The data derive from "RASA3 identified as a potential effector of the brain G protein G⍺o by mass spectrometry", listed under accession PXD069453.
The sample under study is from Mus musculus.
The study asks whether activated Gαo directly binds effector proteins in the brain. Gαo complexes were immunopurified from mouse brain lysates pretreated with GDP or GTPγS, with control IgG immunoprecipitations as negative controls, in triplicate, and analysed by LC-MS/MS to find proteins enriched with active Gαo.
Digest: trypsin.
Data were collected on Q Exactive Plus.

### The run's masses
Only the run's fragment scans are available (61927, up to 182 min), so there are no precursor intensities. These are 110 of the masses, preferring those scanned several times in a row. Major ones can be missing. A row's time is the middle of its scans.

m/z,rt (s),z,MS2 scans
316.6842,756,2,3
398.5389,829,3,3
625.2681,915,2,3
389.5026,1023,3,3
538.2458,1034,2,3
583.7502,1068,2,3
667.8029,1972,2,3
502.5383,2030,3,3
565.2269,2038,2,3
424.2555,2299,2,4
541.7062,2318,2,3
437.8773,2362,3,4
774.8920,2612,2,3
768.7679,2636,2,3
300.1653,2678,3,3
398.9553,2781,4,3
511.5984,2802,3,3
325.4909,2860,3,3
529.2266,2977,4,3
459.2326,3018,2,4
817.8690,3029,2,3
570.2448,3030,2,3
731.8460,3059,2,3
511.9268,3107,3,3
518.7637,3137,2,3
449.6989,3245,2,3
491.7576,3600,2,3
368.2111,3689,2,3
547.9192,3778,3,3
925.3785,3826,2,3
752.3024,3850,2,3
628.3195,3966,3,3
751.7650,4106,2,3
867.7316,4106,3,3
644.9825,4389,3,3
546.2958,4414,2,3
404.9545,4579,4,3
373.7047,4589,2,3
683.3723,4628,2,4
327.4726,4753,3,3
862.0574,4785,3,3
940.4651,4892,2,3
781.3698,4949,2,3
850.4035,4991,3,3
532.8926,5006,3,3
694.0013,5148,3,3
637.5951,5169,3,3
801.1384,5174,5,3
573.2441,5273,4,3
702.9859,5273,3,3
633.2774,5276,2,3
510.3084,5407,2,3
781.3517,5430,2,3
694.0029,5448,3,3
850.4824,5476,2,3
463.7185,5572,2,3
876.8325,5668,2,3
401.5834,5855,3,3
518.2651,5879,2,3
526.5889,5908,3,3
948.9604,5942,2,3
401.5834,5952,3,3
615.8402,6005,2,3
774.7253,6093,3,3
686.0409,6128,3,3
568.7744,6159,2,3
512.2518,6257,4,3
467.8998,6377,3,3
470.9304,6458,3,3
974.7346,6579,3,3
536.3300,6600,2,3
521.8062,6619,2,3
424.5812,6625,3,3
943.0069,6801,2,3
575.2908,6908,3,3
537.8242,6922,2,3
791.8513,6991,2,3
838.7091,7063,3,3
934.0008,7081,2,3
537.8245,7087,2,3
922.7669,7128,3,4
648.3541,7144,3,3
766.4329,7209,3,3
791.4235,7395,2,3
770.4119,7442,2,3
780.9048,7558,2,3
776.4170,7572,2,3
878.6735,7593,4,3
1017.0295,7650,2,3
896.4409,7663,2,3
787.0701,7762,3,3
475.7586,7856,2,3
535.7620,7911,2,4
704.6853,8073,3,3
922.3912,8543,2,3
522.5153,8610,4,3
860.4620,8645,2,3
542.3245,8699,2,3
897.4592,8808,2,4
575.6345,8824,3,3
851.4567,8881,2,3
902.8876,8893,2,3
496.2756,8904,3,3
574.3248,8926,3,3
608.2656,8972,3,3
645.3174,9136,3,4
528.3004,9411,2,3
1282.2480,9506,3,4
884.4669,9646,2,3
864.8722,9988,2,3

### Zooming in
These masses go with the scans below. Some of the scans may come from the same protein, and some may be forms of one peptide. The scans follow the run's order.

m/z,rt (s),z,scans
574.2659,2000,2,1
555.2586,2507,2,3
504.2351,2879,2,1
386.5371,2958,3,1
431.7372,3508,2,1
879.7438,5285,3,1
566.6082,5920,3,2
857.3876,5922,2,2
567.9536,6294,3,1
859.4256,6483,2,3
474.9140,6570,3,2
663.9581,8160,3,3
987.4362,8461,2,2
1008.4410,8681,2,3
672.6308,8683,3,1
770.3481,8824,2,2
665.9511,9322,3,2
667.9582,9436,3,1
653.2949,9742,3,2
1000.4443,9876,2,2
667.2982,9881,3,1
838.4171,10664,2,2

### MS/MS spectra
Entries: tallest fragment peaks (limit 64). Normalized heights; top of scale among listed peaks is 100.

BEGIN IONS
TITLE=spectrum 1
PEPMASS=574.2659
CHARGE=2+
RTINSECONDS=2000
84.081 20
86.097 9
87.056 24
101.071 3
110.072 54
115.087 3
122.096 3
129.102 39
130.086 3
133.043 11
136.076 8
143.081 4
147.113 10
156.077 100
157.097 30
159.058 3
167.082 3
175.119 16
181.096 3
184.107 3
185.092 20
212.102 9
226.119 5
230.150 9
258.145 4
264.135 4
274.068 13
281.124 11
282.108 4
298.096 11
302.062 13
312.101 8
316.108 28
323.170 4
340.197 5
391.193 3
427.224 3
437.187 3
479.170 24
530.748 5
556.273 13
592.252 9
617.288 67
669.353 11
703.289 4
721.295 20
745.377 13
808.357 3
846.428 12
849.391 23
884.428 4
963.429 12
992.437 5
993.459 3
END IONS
Annotation: 156.077 [y1 +H], 316.108 [y2 +C(cam)], 479.170 [y3 +Y], 592.252 [y4 +I], 721.295 [y5 +E], 849.391 [y6 +K], 963.429 [y7 +N], 530.748 [y8++ +P], 185.092 [b2 +SP], 427.224 [b4 +NK], 556.273 [b5 +E], 669.353 [b6 +I], 992.437 [b8 +YC(cam)], 298.096 [y2-H2O], 703.289 [y5-H2O], 167.082 [b2-H2O], 281.124 [b3-H2O], 282.108 [b3-NH3], 157.097 [a2], 184.107 [int(PN-CO)], 212.102 [int(PN)], 230.150 [int(KE-CO)], 258.145 [int(KE)], 340.197 [int(PNK)], 437.187 [int(IYC(cam))], 84.081 [imm(K-NH3)], 86.097 [imm(L/I)], 87.056 [imm(N)], 110.072 [imm(H)], 133.043 [imm(C(cam))], 136.076 [imm(Y)]
Suggested sequence: SPNKEIYC(cam)H - 99%

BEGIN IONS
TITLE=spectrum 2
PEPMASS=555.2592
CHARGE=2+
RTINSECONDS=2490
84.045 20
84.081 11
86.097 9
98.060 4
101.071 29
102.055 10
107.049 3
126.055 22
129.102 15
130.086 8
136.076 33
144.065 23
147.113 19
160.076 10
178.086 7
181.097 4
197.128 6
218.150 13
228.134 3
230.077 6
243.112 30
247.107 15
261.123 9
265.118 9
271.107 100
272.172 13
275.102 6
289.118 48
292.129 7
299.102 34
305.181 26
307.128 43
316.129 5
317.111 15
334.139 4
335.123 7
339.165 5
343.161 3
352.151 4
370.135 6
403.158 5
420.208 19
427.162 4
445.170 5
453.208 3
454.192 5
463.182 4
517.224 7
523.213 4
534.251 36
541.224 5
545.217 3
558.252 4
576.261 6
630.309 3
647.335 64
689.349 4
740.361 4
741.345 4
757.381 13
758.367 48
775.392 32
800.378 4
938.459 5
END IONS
Annotation: 147.113 [y1 +K], 218.150 [y2 +A], 305.181 [y3 +S], 420.208 [y4 +D], 534.251 [y5 +N], 647.335 [y6 +L], 775.392 [y7 +Q], 938.459 [y8 +Y], 335.123 [b2 +(ac)-EY], 463.182 [b3 +Q], 576.261 [b4 +L], 129.102 [y1-H2O], 130.086 [y1-NH3], 517.224 [y5-NH3], 630.309 [y6-NH3], 757.381 [y7-H2O], 758.367 [y7-NH3], 317.111 [b2-H2O], 445.170 [b3-H2O], 558.252 [b4-H2O], 144.065 [a1], 307.128 [a2], 228.134 [int(LN)], 230.077 [int(ND)], 292.129 [int(YQ)], 343.161 [int(LND)], 84.045 [imm(E-H2O)], 84.081 [imm(K-NH3)], 86.097 [imm(L/I)], 101.071 [imm(Q)], 102.055 [imm(E)], 136.076 [imm(Y)]
Suggested sequence: (ac)-EYQLNDSAK - 75%

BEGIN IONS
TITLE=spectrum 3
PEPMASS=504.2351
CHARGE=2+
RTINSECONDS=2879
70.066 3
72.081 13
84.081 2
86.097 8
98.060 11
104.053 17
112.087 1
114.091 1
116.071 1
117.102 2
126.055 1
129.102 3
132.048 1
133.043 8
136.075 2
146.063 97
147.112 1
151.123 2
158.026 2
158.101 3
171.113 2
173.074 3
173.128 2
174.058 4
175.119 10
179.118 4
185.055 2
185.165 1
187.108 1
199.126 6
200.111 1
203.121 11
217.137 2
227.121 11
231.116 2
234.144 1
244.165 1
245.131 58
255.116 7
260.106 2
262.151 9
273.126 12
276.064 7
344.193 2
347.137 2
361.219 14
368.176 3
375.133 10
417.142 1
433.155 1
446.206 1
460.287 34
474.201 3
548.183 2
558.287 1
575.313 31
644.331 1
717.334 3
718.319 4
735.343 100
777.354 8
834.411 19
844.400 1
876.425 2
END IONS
Annotation: 175.119 [y1 +R], 262.151 [y2 +S], 361.219 [y3 +V], 460.287 [y4 +V], 575.313 [y5 +D], 735.343 [y6 +C(cam)], 368.176 [y6++], 834.411 [y7 +V], 174.058 [b1 +(+26)-M(ox)], 273.126 [b2 +V], 433.155 [b3 +C(cam)], 548.183 [b4 +D], 344.193 [y3-NH3], 558.287 [y5-NH3], 717.334 [y6-H2O], 718.319 [y6-NH3], 255.116 [b2-H2O], 146.063 [a1], 245.131 [a2], 187.108 [int(VS)], 260.106 [int(VC(cam))], 276.064 [int(C(cam)D)], 375.133 [int(VC(cam)D)], 474.201 [int(VC(cam)DV)], 72.081 [imm(V)], 104.053 [imm(M)], 112.087 [imm(R-NH3)], 133.043 [imm(C(cam))]
Suggested sequence: (+26)-M(ox)VC(cam)DVVSR - 90%

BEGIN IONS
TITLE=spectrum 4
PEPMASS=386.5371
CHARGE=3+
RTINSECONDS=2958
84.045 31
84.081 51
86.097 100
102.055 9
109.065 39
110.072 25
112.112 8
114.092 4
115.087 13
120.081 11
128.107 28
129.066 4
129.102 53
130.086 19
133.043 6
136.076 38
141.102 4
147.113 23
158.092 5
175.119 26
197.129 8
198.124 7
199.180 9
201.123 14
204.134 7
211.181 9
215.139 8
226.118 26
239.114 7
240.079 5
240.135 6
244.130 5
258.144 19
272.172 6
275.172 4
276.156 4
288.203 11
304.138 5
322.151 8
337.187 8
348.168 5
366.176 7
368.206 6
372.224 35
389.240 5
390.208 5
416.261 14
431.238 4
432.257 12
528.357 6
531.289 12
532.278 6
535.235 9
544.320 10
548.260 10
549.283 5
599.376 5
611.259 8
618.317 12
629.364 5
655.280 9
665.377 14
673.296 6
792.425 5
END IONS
Annotation: 147.113 [y1 +K], 275.172 [y2 +Q], 372.224 [y3 +P], 629.364 [y6 +GSL], 792.425 [y7 +Y], 366.176 [b3 +(+26)-TTH], 673.296 [b6 +YGS], 129.102 [y1-H2O], 130.086 [y1-NH3], 258.144 [y2-NH3], 348.168 [b3-H2O], 655.280 [b6-H2O], 201.123 [a2], 84.045 [imm(Q-NH3)], 84.081 [imm(K-NH3)], 86.097 [imm(L/I)], 110.072 [imm(H)], 136.076 [imm(Y)]
Suggested sequence: (+26)-TTHYGSLPQK - 75%

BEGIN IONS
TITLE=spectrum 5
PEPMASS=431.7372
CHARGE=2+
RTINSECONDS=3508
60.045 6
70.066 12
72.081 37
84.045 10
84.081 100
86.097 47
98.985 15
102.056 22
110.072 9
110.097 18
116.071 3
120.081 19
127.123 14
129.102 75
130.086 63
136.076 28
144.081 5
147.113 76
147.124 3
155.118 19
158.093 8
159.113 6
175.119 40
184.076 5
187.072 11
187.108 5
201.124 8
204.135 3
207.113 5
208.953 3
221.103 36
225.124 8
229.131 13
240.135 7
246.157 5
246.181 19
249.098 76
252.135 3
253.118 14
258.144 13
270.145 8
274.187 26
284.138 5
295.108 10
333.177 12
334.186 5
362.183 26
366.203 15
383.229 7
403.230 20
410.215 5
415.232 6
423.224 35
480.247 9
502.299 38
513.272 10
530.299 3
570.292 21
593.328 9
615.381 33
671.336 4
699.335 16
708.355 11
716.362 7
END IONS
Annotation: 147.113 [y1 +K], 333.177 [y3 +GE], 480.247 [y4 +F], 593.328 [y5 +L], 708.355 [y6 +D], 155.118 [b1 +(+26)-K], 270.145 [b2 +D], 383.229 [b3 +L], 530.299 [b4 +F], 716.362 [b6 +GE], 129.102 [y1-H2O], 130.086 [y1-NH3], 258.144 [y2-H2O], 252.135 [b2-H2O], 253.118 [b2-NH3], 366.203 [b3-NH3], 513.272 [b4-NH3], 570.292 [b5-NH3], 699.335 [b6-NH3], 127.123 [a1], 502.299 [a4], 423.224 [precursor-NH3++], 84.045 [imm(E-H2O)], 84.081 [imm(K-NH3)], 86.097 [imm(L/I)], 102.056 [imm(E)], 120.081 [imm(F)]
Suggested sequence: (+26)-KDLFGEK - 90%

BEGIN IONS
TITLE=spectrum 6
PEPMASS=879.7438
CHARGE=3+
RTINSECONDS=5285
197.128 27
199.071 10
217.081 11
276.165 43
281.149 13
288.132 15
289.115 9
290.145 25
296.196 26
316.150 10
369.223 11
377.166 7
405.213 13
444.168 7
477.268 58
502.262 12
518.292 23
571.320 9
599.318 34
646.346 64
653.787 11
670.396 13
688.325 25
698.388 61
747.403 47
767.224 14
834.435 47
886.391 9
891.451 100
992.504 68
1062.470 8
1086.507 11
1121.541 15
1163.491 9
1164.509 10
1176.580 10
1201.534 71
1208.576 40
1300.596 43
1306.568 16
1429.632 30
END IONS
Annotation: 276.165 [y2 +TR], 405.213 [y3 +E], 518.292 [y4 +L], 646.346 [y6 +GA], 747.403 [y7 +T], 834.435 [y8 +S], 891.451 [y9 +G], 992.504 [y10 +T], 1121.541 [y11 +E], 1208.576 [y12 +S], 316.150 [b3 +SDI], 688.325 [b6 +SER], 1086.507 [b10], 1201.534 [b11 +D], 1300.596 [b12 +V], 1429.632 [b13 +E], 571.320 [y5-H2O], 199.071 [int(SE-H2O)], 217.081 [int(SE)]
Suggested sequence: SDISERPSVDDVESETGSTGALETR - 99%

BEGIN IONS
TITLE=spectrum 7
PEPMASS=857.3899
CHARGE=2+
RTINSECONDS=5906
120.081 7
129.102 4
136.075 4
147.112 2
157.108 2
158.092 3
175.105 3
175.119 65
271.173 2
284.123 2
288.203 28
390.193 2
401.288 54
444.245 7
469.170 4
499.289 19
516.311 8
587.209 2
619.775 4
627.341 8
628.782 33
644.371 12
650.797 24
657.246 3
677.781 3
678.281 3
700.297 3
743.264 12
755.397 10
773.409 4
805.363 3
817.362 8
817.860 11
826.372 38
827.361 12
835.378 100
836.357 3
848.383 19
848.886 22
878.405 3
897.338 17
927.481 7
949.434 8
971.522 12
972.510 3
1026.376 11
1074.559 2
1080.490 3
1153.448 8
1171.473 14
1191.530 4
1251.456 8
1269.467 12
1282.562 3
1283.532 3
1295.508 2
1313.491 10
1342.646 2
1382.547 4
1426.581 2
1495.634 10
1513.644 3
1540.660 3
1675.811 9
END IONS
Annotation: 175.119 [y1 +R], 288.203 [y2 +L], 401.288 [y3 +I], 516.311 [y4 +D], 644.371 [y5 +Q], 773.409 [y6 +E], 971.522 [y8 +PT], 743.264 [b7], 1313.491 [b12], 1426.581 [b13 +I], 157.108 [y1-H2O], 158.092 [y1-NH3], 271.173 [y2-NH3], 499.289 [y4-NH3], 627.341 [y5-NH3], 755.397 [y6-H2O], 848.383 [precursor-H2O++], 848.886 [precursor-NH3++], 136.075 [imm(Y)]
Suggested sequence: IGAGDYQPTEQDILR, carrying a calcium ion in place of two protons (+37.947 Da) at an undetermined site - 90%

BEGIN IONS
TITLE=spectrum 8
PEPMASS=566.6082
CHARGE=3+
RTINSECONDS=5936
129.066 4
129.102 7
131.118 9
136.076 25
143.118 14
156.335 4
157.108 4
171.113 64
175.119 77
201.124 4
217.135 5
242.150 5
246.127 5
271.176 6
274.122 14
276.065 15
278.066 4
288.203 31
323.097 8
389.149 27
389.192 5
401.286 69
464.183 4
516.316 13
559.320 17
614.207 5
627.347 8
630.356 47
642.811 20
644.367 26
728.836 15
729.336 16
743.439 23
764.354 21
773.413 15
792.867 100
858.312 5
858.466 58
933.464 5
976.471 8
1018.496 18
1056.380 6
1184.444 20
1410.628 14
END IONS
Relative to scan 7, this peptide measures about 15.96 Da lighter. Recurring here: that scan's y1, y2, y3, y4 and y5. Moved by the same mass: that scan's b13 to 1410.628.
Annotation: 175.119 [y1 +R], 288.203 [y2 +L], 401.286 [y3 +I], 516.316 [y4 +D], 644.367 [y5 +Q], 642.811 [y10++], 728.836 [y12++ +GD], 764.354 [y13++ +A], 792.867 [y14++ +G], 171.113 [b2 +IG], 242.150 [b3 +A], 1410.628 [b13], 157.108 [y1-H2O], 271.176 [y2-NH3], 627.347 [y5-NH3], 389.192 [y6-H2O++], 976.471 [y8-NH3], 143.118 [a2], 129.066 [int(GA)], 136.076 [imm(Y)], 729.336 [y12++ iso1]
Suggested sequence: IGAGDYQPTEQDILR + a sodium ion in place of a proton (+21.982 Da) (site open) - 90%

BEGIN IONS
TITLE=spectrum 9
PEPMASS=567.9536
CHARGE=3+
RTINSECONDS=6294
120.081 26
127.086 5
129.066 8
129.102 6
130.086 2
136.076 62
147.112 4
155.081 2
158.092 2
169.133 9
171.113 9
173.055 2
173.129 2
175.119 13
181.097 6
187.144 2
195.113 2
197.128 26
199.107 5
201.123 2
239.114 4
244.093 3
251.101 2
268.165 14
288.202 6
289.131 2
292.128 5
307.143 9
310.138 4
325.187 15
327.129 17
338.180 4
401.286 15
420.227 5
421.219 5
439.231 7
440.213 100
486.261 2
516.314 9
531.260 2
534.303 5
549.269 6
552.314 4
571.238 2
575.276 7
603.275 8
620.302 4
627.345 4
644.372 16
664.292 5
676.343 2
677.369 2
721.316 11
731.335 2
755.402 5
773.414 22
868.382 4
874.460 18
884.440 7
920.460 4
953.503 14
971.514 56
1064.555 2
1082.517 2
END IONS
Relative to scan 8, the neutral mass is about 4.04 Da heavier. Shared peaks include scan 8's y1, y2, y3, y4 and y5.
Annotation: 175.119 [y1 +R], 288.202 [y2 +L], 401.286 [y3 +I], 516.314 [y4 +D], 644.372 [y5 +Q], 773.414 [y6 +E], 874.460 [y7 +T], 971.514 [y8 +P], 486.261 [y8++], 197.128 [b2 +(+26)-IG], 268.165 [b3 +A], 325.187 [b4 +G], 440.213 [b5 +D], 603.275 [b6 +Y], 731.335 [b7 +Q], 158.092 [y1-NH3], 627.345 [y5-NH3], 755.402 [y6-H2O], 953.503 [y8-H2O], 169.133 [a2], 129.066 [int(GA)], 171.113 [int(PT-CO)], 173.055 [int(GD)], 181.097 [int(PT-H2O)], 199.107 [int(PT)], 244.093 [int(QD)], 292.128 [int(YQ)], 571.238 [int(PTEQD)], 136.076 [imm(Y)]
Suggested sequence: (+26)-IGAGDYQPTEQDILR - 90%

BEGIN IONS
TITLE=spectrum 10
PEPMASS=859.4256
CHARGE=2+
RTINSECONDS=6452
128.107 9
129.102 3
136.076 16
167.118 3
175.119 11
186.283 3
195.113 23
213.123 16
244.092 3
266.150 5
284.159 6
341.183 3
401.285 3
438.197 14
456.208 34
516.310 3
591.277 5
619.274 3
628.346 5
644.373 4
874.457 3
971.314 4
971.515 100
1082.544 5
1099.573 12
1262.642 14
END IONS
Compared with scan 7, the neutral mass is about 4.07 Da heavier. Recurring here: that scan's y1, y3, y4, y5 and y8.
Annotation: 175.119 [y1 +R], 401.285 [y3 +IL], 516.310 [y4 +D], 644.373 [y5 +Q], 874.457 [y7 +TE], 971.515 [y8 +P], 1099.573 [y9 +Q], 1262.642 [y10 +Y], 213.123 [b2 +(ac)-IG], 284.159 [b3 +A], 341.183 [b4 +G], 456.208 [b5 +D], 619.274 [b6 +Y], 1082.544 [y9-NH3], 195.113 [b2-H2O], 266.150 [b3-H2O], 438.197 [b5-H2O], 128.107 [a1], 591.277 [a6], 244.092 [int(QD)], 136.076 [imm(Y)]
Suggested sequence: (ac)-IGAGDYQPTEQDILR - 80%

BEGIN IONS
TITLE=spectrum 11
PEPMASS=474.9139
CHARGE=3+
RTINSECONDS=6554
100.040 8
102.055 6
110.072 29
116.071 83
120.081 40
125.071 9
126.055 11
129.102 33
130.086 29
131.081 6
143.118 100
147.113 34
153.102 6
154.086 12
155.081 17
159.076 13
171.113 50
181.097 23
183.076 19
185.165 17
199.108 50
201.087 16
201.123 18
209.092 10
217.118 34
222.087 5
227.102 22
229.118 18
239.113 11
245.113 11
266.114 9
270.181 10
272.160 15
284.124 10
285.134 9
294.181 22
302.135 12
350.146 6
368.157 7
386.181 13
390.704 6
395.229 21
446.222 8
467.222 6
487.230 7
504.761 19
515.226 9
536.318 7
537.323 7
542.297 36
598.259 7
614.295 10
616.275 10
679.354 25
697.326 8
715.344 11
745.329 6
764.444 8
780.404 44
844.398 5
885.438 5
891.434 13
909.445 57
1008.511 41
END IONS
Annotation: 147.113 [y1 +K], 294.181 [y2 +F], 395.229 [y3 +T], 542.297 [y4 +F], 679.354 [y5 +H], 780.404 [y6 +T], 390.704 [y6++], 909.445 [y7 +E], 1008.511 [y8 +V], 504.761 [y8++], 245.113 [b2 +(ac)-TT], 302.135 [b3 +G], 129.102 [y1-H2O], 130.086 [y1-NH3], 891.434 [y7-H2O], 446.222 [y7-H2O++], 227.102 [b2-H2O], 284.124 [b3-H2O], 116.071 [a1], 217.118 [a2], 131.081 [int(TG-CO)], 143.118 [int(GI-CO)], 159.076 [int(TG)], 171.113 [int(GI)], 201.123 [int(VE-CO)], 229.118 [int(VE)], 239.113 [int(TH)], 270.181 [int(GIV)], 272.160 [int(TGI)], 285.134 [int(HF)], 350.146 [int(ETH-H2O)], 368.157 [int(ETH)], 386.181 [int(THF)], 467.222 [int(VETH)], 487.230 [int(THFT)], 515.226 [int(ETHF)], 102.055 [imm(E)], 110.072 [imm(H)], 120.081 [imm(F)]
Suggested sequence: (ac)-TTGIVETHFTFK - 85%

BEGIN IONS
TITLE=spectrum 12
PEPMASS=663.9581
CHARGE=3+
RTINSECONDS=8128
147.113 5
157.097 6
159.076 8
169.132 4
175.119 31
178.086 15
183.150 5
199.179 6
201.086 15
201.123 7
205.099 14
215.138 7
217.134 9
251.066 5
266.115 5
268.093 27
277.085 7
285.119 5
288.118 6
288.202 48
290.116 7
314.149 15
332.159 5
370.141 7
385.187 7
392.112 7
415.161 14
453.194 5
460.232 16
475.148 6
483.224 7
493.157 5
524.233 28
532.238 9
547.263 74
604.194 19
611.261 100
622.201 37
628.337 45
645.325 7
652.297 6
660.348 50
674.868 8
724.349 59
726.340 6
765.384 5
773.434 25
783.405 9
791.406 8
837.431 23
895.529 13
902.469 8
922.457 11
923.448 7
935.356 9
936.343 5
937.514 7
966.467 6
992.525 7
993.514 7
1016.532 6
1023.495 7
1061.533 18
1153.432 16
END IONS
Annotation: 175.119 [y1 +R], 453.194 [y3 +MM(ox)], 524.233 [y4 +A], 611.261 [y5 +S], 724.349 [y6 +L], 837.431 [y7 +L], 966.467 [y8 +E], 277.085 [b2 +M(ox)E], 392.112 [b3 +D], 493.157 [b4 +T], 622.201 [b5 +E], 1153.432 [b10], 460.232 [y4-CH4SO], 547.263 [y5-CH4SO], 660.348 [y6-CH4SO], 773.434 [y7-CH4SO], 902.469 [y8-CH4SO], 475.148 [b4-H2O], 604.194 [b5-H2O], 288.118 [int(SAE)], 290.116 [int(SAM)], 314.149 [int(PFS-H2O)], 332.159 [int(PFS)], 532.238 [int(PFSAE)], 645.325 [int(PFSAEL)]
Suggested sequence: M(ox)EDTEPFSAELLSAMM(ox)R - 50% / M(ox)EDTEPFSAELLSAM(ox)MR - 45%

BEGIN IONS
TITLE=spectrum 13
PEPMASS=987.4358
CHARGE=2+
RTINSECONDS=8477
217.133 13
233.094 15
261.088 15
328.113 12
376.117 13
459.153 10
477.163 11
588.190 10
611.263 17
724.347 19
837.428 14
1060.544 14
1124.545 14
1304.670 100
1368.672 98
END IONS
Annotation: 611.263 [y5], 724.347 [y6 +L], 837.428 [y7 +L], 1124.545 [y10 +SAE], 1368.672 [y12 +PF], 261.088 [b2 +ME], 376.117 [b3 +D], 477.163 [b4 +T], 1060.544 [y10-CH4SO], 1304.670 [y12-CH4SO], 459.153 [b4-H2O], 588.190 [b5-H2O], 233.094 [a2]
Suggested sequence: MEDTEPFSAELLSAM(ox)MR - 50% / MEDTEPFSAELLSAMM(ox)R - 50%

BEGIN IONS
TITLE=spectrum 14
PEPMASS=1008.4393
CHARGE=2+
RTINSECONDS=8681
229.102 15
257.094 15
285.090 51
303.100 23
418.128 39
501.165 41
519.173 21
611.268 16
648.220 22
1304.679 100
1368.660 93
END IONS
Annotation: 611.268 [y5], 1368.660 [y12], 303.100 [b2 +(ac)-ME], 418.128 [b3 +D], 519.173 [b4 +T], 648.220 [b5 +E], 285.090 [b2-H2O], 501.165 [b4-H2O]
Suggested sequence: (ac)-MEDTEPFSAELLSAM(ox)MR - 20% / (ac)-MEDTEPFSAELLSAMM(ox)R - 20%

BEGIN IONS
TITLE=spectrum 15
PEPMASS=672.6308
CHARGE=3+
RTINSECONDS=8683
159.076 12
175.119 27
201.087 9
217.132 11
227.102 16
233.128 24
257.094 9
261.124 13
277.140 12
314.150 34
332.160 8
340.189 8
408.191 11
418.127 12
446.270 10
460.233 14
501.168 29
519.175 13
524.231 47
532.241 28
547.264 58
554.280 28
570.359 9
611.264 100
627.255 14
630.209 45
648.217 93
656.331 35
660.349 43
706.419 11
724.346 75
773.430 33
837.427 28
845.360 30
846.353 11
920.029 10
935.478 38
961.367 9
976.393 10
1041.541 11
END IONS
Annotation: 175.119 [y1 +R], 227.102 [y3++ +MM(ox)], 524.231 [y4 +A], 611.264 [y5 +S], 724.346 [y6 +L], 837.427 [y7 +L], 418.127 [b3 +(ac)-MED], 519.175 [b4 +T], 648.217 [b5 +E], 460.233 [y4-CH4SO], 547.264 [y5-CH4SO], 660.349 [y6-CH4SO], 773.430 [y7-CH4SO], 501.168 [b4-H2O], 630.209 [b5-H2O], 961.367 [b8-H2O], 159.076 [int(SA)], 201.087 [int(AE)], 314.150 [int(PFS-H2O)], 332.160 [int(PFS)], 532.241 [int(PFSAE)]
Suggested sequence: (ac)-MEDTEPFSAELLSAMM(ox)R - 50% / (ac)-MEDTEPFSAELLSAM(ox)MR - 40%

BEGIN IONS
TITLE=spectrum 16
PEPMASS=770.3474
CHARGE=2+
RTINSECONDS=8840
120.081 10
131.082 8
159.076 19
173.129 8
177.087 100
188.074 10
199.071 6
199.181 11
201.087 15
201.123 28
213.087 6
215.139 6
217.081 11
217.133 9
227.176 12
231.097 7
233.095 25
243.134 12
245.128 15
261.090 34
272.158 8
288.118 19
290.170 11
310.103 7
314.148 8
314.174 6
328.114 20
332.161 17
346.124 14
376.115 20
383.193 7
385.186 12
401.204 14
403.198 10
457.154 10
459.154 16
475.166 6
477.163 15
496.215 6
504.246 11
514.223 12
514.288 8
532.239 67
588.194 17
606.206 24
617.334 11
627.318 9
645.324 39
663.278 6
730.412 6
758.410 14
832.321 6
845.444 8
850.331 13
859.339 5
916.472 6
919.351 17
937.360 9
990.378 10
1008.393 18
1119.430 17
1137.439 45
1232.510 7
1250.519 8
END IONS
Annotation: 177.087 [y2 +SA], 290.170 [y3 +L], 261.090 [b2 +ME], 376.115 [b3 +D], 477.163 [b4 +T], 606.206 [b5 +E], 850.331 [b7 +PF], 937.360 [b8 +S], 1008.393 [b9 +A], 1137.439 [b10 +E], 1250.519 [b11 +L], 159.076 [y2-H2O], 272.158 [y3-H2O], 514.288 [y5-H2O], 916.472 [y9-H2O], 459.154 [b4-H2O], 588.194 [b5-H2O], 832.321 [b7-H2O], 919.351 [b8-H2O], 990.378 [b9-H2O], 1119.430 [b10-H2O], 1232.510 [b11-H2O], 233.095 [a2], 173.129 [int(LS-CO)], 199.071 [int(DT-H2O)], 199.181 [int(LL-CO)], 201.087 [int(AE)], 201.123 [int(LS)], 213.087 [int(TE-H2O)], 215.139 [int(EL-CO)], 217.081 [int(DT)], 217.133 [int(PF-CO)], 227.176 [int(LL)], 231.097 [int(TE)], 243.134 [int(EL)], 245.128 [int(PF)], 288.118 [int(SAE)], 314.148 [int(PFS-H2O)], 328.114 [int(EDT-H2O)], 332.161 [int(PFS)], 346.124 [int(EDT)], 401.204 [int(SAEL)], 403.198 [int(PFSA)], 475.166 [int(EDTE)], 532.239 [int(PFSAE)], 645.324 [int(PFSAEL)], 120.081 [imm(F)]
Suggested sequence: MEDTEPFSAELLSA - 99%

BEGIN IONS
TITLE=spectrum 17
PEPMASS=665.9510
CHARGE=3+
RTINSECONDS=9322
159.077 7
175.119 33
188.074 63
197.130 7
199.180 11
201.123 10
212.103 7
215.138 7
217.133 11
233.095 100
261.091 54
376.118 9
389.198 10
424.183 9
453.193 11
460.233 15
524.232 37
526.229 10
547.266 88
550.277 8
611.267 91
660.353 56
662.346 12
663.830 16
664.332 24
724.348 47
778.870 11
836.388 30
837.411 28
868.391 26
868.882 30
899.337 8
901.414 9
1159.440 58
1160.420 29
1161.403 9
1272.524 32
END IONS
Annotation: 175.119 [y1 +R], 453.193 [y3 +MM(ox)], 524.232 [y4 +A], 611.267 [y5 +S], 724.348 [y6 +L], 868.391 [y15++], 261.091 [b2 +ME], 376.118 [b3 +D], 1159.440 [b10], 1272.524 [b11 +L], 389.198 [y3-CH4SO], 460.233 [y4-CH4SO], 547.266 [y5-CH4SO], 660.353 [y6-CH4SO], 836.388 [y15-CH4SO++], 233.095 [a2], 159.077 [int(SA)], 201.123 [int(LS)]
Suggested sequence: MEDTEPFSAELLSAMM(ox)R with a sodium ion in place of a proton (+21.982 Da) (unlocalised) - 50% / MEDTEPFSAELLSAM(ox)MR + a sodium ion in place of a proton (+21.982 Da) (site open) - 35%

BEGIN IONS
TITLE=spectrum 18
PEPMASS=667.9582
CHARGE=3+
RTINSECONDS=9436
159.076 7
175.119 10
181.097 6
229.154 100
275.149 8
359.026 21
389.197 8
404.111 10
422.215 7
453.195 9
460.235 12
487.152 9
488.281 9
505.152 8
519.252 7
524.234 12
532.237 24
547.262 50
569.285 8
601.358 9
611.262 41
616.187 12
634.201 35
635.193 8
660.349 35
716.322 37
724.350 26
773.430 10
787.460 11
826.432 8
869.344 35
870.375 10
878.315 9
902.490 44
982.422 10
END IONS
Annotation: 175.119 [y1 +R], 453.195 [y3 +MM(ox)], 524.234 [y4 +A], 611.262 [y5 +S], 724.350 [y6 +L], 519.252 [y9++ +AEL], 404.111 [b3 +(fo)-MED], 505.152 [b4 +T], 634.201 [b5 +E], 878.315 [b7 +PF], 389.197 [y3-CH4SO], 460.235 [y4-CH4SO], 547.262 [y5-CH4SO], 660.349 [y6-CH4SO], 773.430 [y7-CH4SO], 487.152 [b4-H2O], 616.187 [b5-H2O], 532.237 [int(PFSAE)]
Suggested sequence: (fo)-MEDTEPFSAELLSAMM(ox)R - 50% / (fo)-MEDTEPFSAELLSAM(ox)MR - 40%

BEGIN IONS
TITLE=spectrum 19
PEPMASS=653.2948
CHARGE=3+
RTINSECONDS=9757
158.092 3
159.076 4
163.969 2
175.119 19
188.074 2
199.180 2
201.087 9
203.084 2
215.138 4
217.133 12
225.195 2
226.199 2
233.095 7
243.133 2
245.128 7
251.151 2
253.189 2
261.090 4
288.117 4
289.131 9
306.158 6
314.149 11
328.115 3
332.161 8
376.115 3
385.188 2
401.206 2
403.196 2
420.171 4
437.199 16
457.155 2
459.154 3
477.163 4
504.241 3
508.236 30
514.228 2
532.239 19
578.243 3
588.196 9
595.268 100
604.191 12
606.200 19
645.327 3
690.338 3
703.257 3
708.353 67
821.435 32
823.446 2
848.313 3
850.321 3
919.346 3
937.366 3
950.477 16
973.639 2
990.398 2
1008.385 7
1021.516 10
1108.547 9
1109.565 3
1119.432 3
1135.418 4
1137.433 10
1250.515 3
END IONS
Relative to scan 16, this peptide measures about 418.18 Da heavier. Recurring here: that scan's b3, b4, b5, b7, b8, b9, b10 and b11. Moved by the same mass: scan 16's y2 to 595.268 (y5 here), y3 to 708.353 (y6 here).
Annotation: 175.119 [y1 +R], 306.158 [y2 +M], 437.199 [y3 +M], 508.236 [y4 +A], 595.268 [y5 +S], 708.353 [y6 +L], 821.435 [y7 +L], 950.477 [y8 +E], 1021.516 [y9 +A], 1108.547 [y10 +S], 261.090 [b2 +ME], 376.115 [b3 +D], 477.163 [b4 +T], 606.200 [b5 +E], 703.257 [b6 +P], 850.321 [b7 +F], 937.366 [b8 +S], 1008.385 [b9 +A], 1137.433 [b10 +E], 1250.515 [b11 +L], 158.092 [y1-NH3], 289.131 [y2-NH3], 420.171 [y3-NH3], 578.243 [y5-NH3], 690.338 [y6-H2O], 459.154 [b4-H2O], 588.196 [b5-H2O], 919.346 [b8-H2O], 990.398 [b9-H2O], 1119.432 [b10-H2O], 233.095 [a2], 159.076 [int(SA)], 201.087 [int(AE)], 203.084 [int(AM)], 215.138 [int(EL-CO)], 217.133 [int(PF-CO)], 243.133 [int(EL)], 245.128 [int(PF)], 288.117 [int(SAE)], 314.149 [int(PFS-H2O)], 332.161 [int(PFS)], 403.196 [int(PFSA)], 532.239 [int(PFSAE)]
Suggested sequence: MEDTEPFSAELLSAMMR - 99%

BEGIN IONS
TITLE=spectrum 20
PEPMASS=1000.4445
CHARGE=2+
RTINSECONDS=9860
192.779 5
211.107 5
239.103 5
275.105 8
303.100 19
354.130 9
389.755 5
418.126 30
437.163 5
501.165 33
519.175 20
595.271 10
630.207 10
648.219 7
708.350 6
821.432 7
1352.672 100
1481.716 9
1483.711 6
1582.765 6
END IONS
Annotation: 595.271 [y5], 708.350 [y6 +L], 821.432 [y7 +L], 1352.672 [y12], 1481.716 [y13 +E], 1582.765 [y14 +T], 303.100 [b2 +(+26)-M(ox)E], 418.126 [b3 +D], 519.175 [b4 +T], 648.219 [b5 +E], 239.103 [b2-CH4SO], 354.130 [b3-CH4SO], 501.165 [b4-H2O], 630.207 [b5-H2O], 275.105 [a2]
Suggested sequence: (+26)-M(ox)EDTEPFSAELLSAMMR - 40%

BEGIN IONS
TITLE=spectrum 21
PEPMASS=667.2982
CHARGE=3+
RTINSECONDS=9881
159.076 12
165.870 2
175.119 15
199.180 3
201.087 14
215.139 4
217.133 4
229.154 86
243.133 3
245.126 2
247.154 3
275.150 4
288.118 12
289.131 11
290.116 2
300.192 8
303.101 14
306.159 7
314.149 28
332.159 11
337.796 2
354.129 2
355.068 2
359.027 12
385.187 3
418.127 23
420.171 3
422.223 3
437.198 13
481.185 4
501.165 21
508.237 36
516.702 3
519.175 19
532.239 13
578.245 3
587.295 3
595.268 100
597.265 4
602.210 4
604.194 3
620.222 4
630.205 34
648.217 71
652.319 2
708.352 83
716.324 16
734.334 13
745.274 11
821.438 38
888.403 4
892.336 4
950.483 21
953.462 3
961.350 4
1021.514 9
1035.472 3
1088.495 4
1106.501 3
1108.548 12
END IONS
Compared with scan 19, the neutral mass is about 42.01 Da heavier. Shared peaks include scan 19's y3, y4, y5, y6, y7, y8, y9 and y10. Shifted by that mass: that scan's b2 to 303.101, b3 to 418.127, b4 to 519.175, b5 to 648.217, b6 to 745.274.
Annotation: 175.119 [y1 +R], 306.159 [y2 +M], 437.198 [y3 +M], 508.237 [y4 +A], 595.268 [y5 +S], 708.352 [y6 +L], 821.438 [y7 +L], 950.483 [y8 +E], 1021.514 [y9 +A], 1108.548 [y10 +S], 303.101 [b2 +(ac)-ME], 418.127 [b3 +D], 519.175 [b4 +T], 648.217 [b5 +E], 745.274 [b6 +P], 892.336 [b7 +F], 289.131 [y2-NH3], 420.171 [y3-NH3], 578.245 [y5-NH3], 501.165 [b4-H2O], 630.205 [b5-H2O], 961.350 [b8-H2O], 620.222 [a5], 159.076 [int(SA)], 201.087 [int(AE)], 215.139 [int(EL-CO)], 243.133 [int(EL)], 288.118 [int(SAE)], 290.116 [int(SAM)], 314.149 [int(PFS-H2O)], 332.159 [int(PFS)], 532.239 [int(PFSAE)]
Suggested sequence: (ac)-MEDTEPFSAELLSAMMR - 90%

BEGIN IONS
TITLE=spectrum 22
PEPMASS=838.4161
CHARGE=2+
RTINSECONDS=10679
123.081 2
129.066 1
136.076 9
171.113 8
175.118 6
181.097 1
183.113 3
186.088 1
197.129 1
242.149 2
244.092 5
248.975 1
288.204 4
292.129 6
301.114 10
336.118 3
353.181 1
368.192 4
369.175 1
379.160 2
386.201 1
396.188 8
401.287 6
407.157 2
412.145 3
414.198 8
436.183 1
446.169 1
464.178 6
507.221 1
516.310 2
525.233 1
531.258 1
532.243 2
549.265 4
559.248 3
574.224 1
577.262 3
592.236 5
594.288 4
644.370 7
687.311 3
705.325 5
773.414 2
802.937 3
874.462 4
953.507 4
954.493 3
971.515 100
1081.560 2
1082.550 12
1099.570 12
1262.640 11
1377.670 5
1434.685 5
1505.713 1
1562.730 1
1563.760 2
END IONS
Against scan 8, the neutral mass is about 21.99 Da lighter. Recurring here: that scan's b2, b3, y1, y2, y3, y4 and y5.
Annotation: 175.118 [y1 +R], 288.204 [y2 +L], 401.287 [y3 +I], 516.310 [y4 +D], 644.370 [y5 +Q], 773.414 [y6 +E], 874.462 [y7 +T], 971.515 [y8 +P], 1099.570 [y9 +Q], 1262.640 [y10 +Y], 1377.670 [y11 +D], 1434.685 [y12 +G], 1505.713 [y13 +A], 1562.730 [y14 +G], 171.113 [b2 +IG], 242.149 [b3 +A], 414.198 [b5 +GD], 577.262 [b6 +Y], 705.325 [b7 +Q], 953.507 [y8-H2O], 954.493 [y8-NH3], 1081.560 [y9-H2O], 1082.550 [y9-NH3], 396.188 [b5-H2O], 559.248 [b6-H2O], 687.311 [b7-H2O], 386.201 [a5], 549.265 [a6], 129.066 [int(GA)], 186.088 [int(GAG)], 244.092 [int(QD)], 292.129 [int(YQ)], 301.114 [int(GAGD)], 336.118 [int(GDY)], 407.157 [int(DYQ)], 464.178 [int(GDYQ)], 136.076 [imm(Y)]
Suggested sequence: IGAGDYQPTEQDILR - 99%

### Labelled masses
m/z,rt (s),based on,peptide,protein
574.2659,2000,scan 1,SPNKEIYC(cam)H,Gnao1
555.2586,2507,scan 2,(ac)-EYQLNDSAK (uncertain),"Gnao1, if the peptide is right"
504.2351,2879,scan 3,(+26)-M(ox)VC(cam)DVVSR,Gnao1
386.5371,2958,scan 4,(+26)-TTHYGSLPQK (uncertain),"Mbp (or a close relative), if the peptide is right"
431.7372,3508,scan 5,(+26)-KDLFGEK,Gnao1
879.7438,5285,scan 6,SDISERPSVDDVESETGSTGALETR,C2cd2l
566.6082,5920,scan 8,"IGAGDYQPTEQDILR, carrying a sodium ion in place of a proton (+21.982 Da) at an undetermined site",Gnao1
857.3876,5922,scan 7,IGAGDYQPTEQDILR with a calcium ion in place of two protons (+37.947 Da) (unlocalised),Gnao1
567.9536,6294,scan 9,(+26)-IGAGDYQPTEQDILR,Gnao1
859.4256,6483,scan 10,(ac)-IGAGDYQPTEQDILR (uncertain),"Gnao1, if the peptide is right"
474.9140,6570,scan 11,(ac)-TTGIVETHFTFK,Gnao1 (or a close relative)
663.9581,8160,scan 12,M(ox)EDTEPFSAELLSAMM(ox)R (site uncertain),Gnao1
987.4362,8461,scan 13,MEDTEPFSAELLSAM(ox)MR (site uncertain),Gnao1
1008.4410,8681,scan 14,(ac)-MEDTEPFSAELLSAM(ox)MR (only a guess),"Gnao1, if the peptide is right"
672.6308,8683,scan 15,(ac)-MEDTEPFSAELLSAMM(ox)R (site uncertain),Gnao1
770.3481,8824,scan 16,MEDTEPFSAELLSA,Gnao1
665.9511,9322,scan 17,MEDTEPFSAELLSAMM(ox)R with a sodium ion in place of a proton (+21.982 Da) (unlocalised) (site uncertain),Gnao1
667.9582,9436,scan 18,(fo)-MEDTEPFSAELLSAMM(ox)R (site uncertain),Gnao1
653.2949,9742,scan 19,MEDTEPFSAELLSAMMR,Gnao1
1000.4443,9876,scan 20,(+26)-M(ox)EDTEPFSAELLSAMMR (only a guess),"Gnao1, if the peptide is right"
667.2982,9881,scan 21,(ac)-MEDTEPFSAELLSAMMR,Gnao1
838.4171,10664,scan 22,IGAGDYQPTEQDILR,Gnao1

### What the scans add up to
- Scans 1, 3, 5, 7, 8, 9, 11, 12, 13, 15, 16, 17, 18, 19, 21 and 22: 7 peptides of Guanine nucleotide-binding protein G(o) subunit alpha (Gnao1, P18872). These scans cover residues 106-130, 163-177, 182-193, 272-278 and 314-322 of its 354 residues. 1 of the peptides could also come from a close relative. Scans 2, 10, 14 and 20 may belong here too.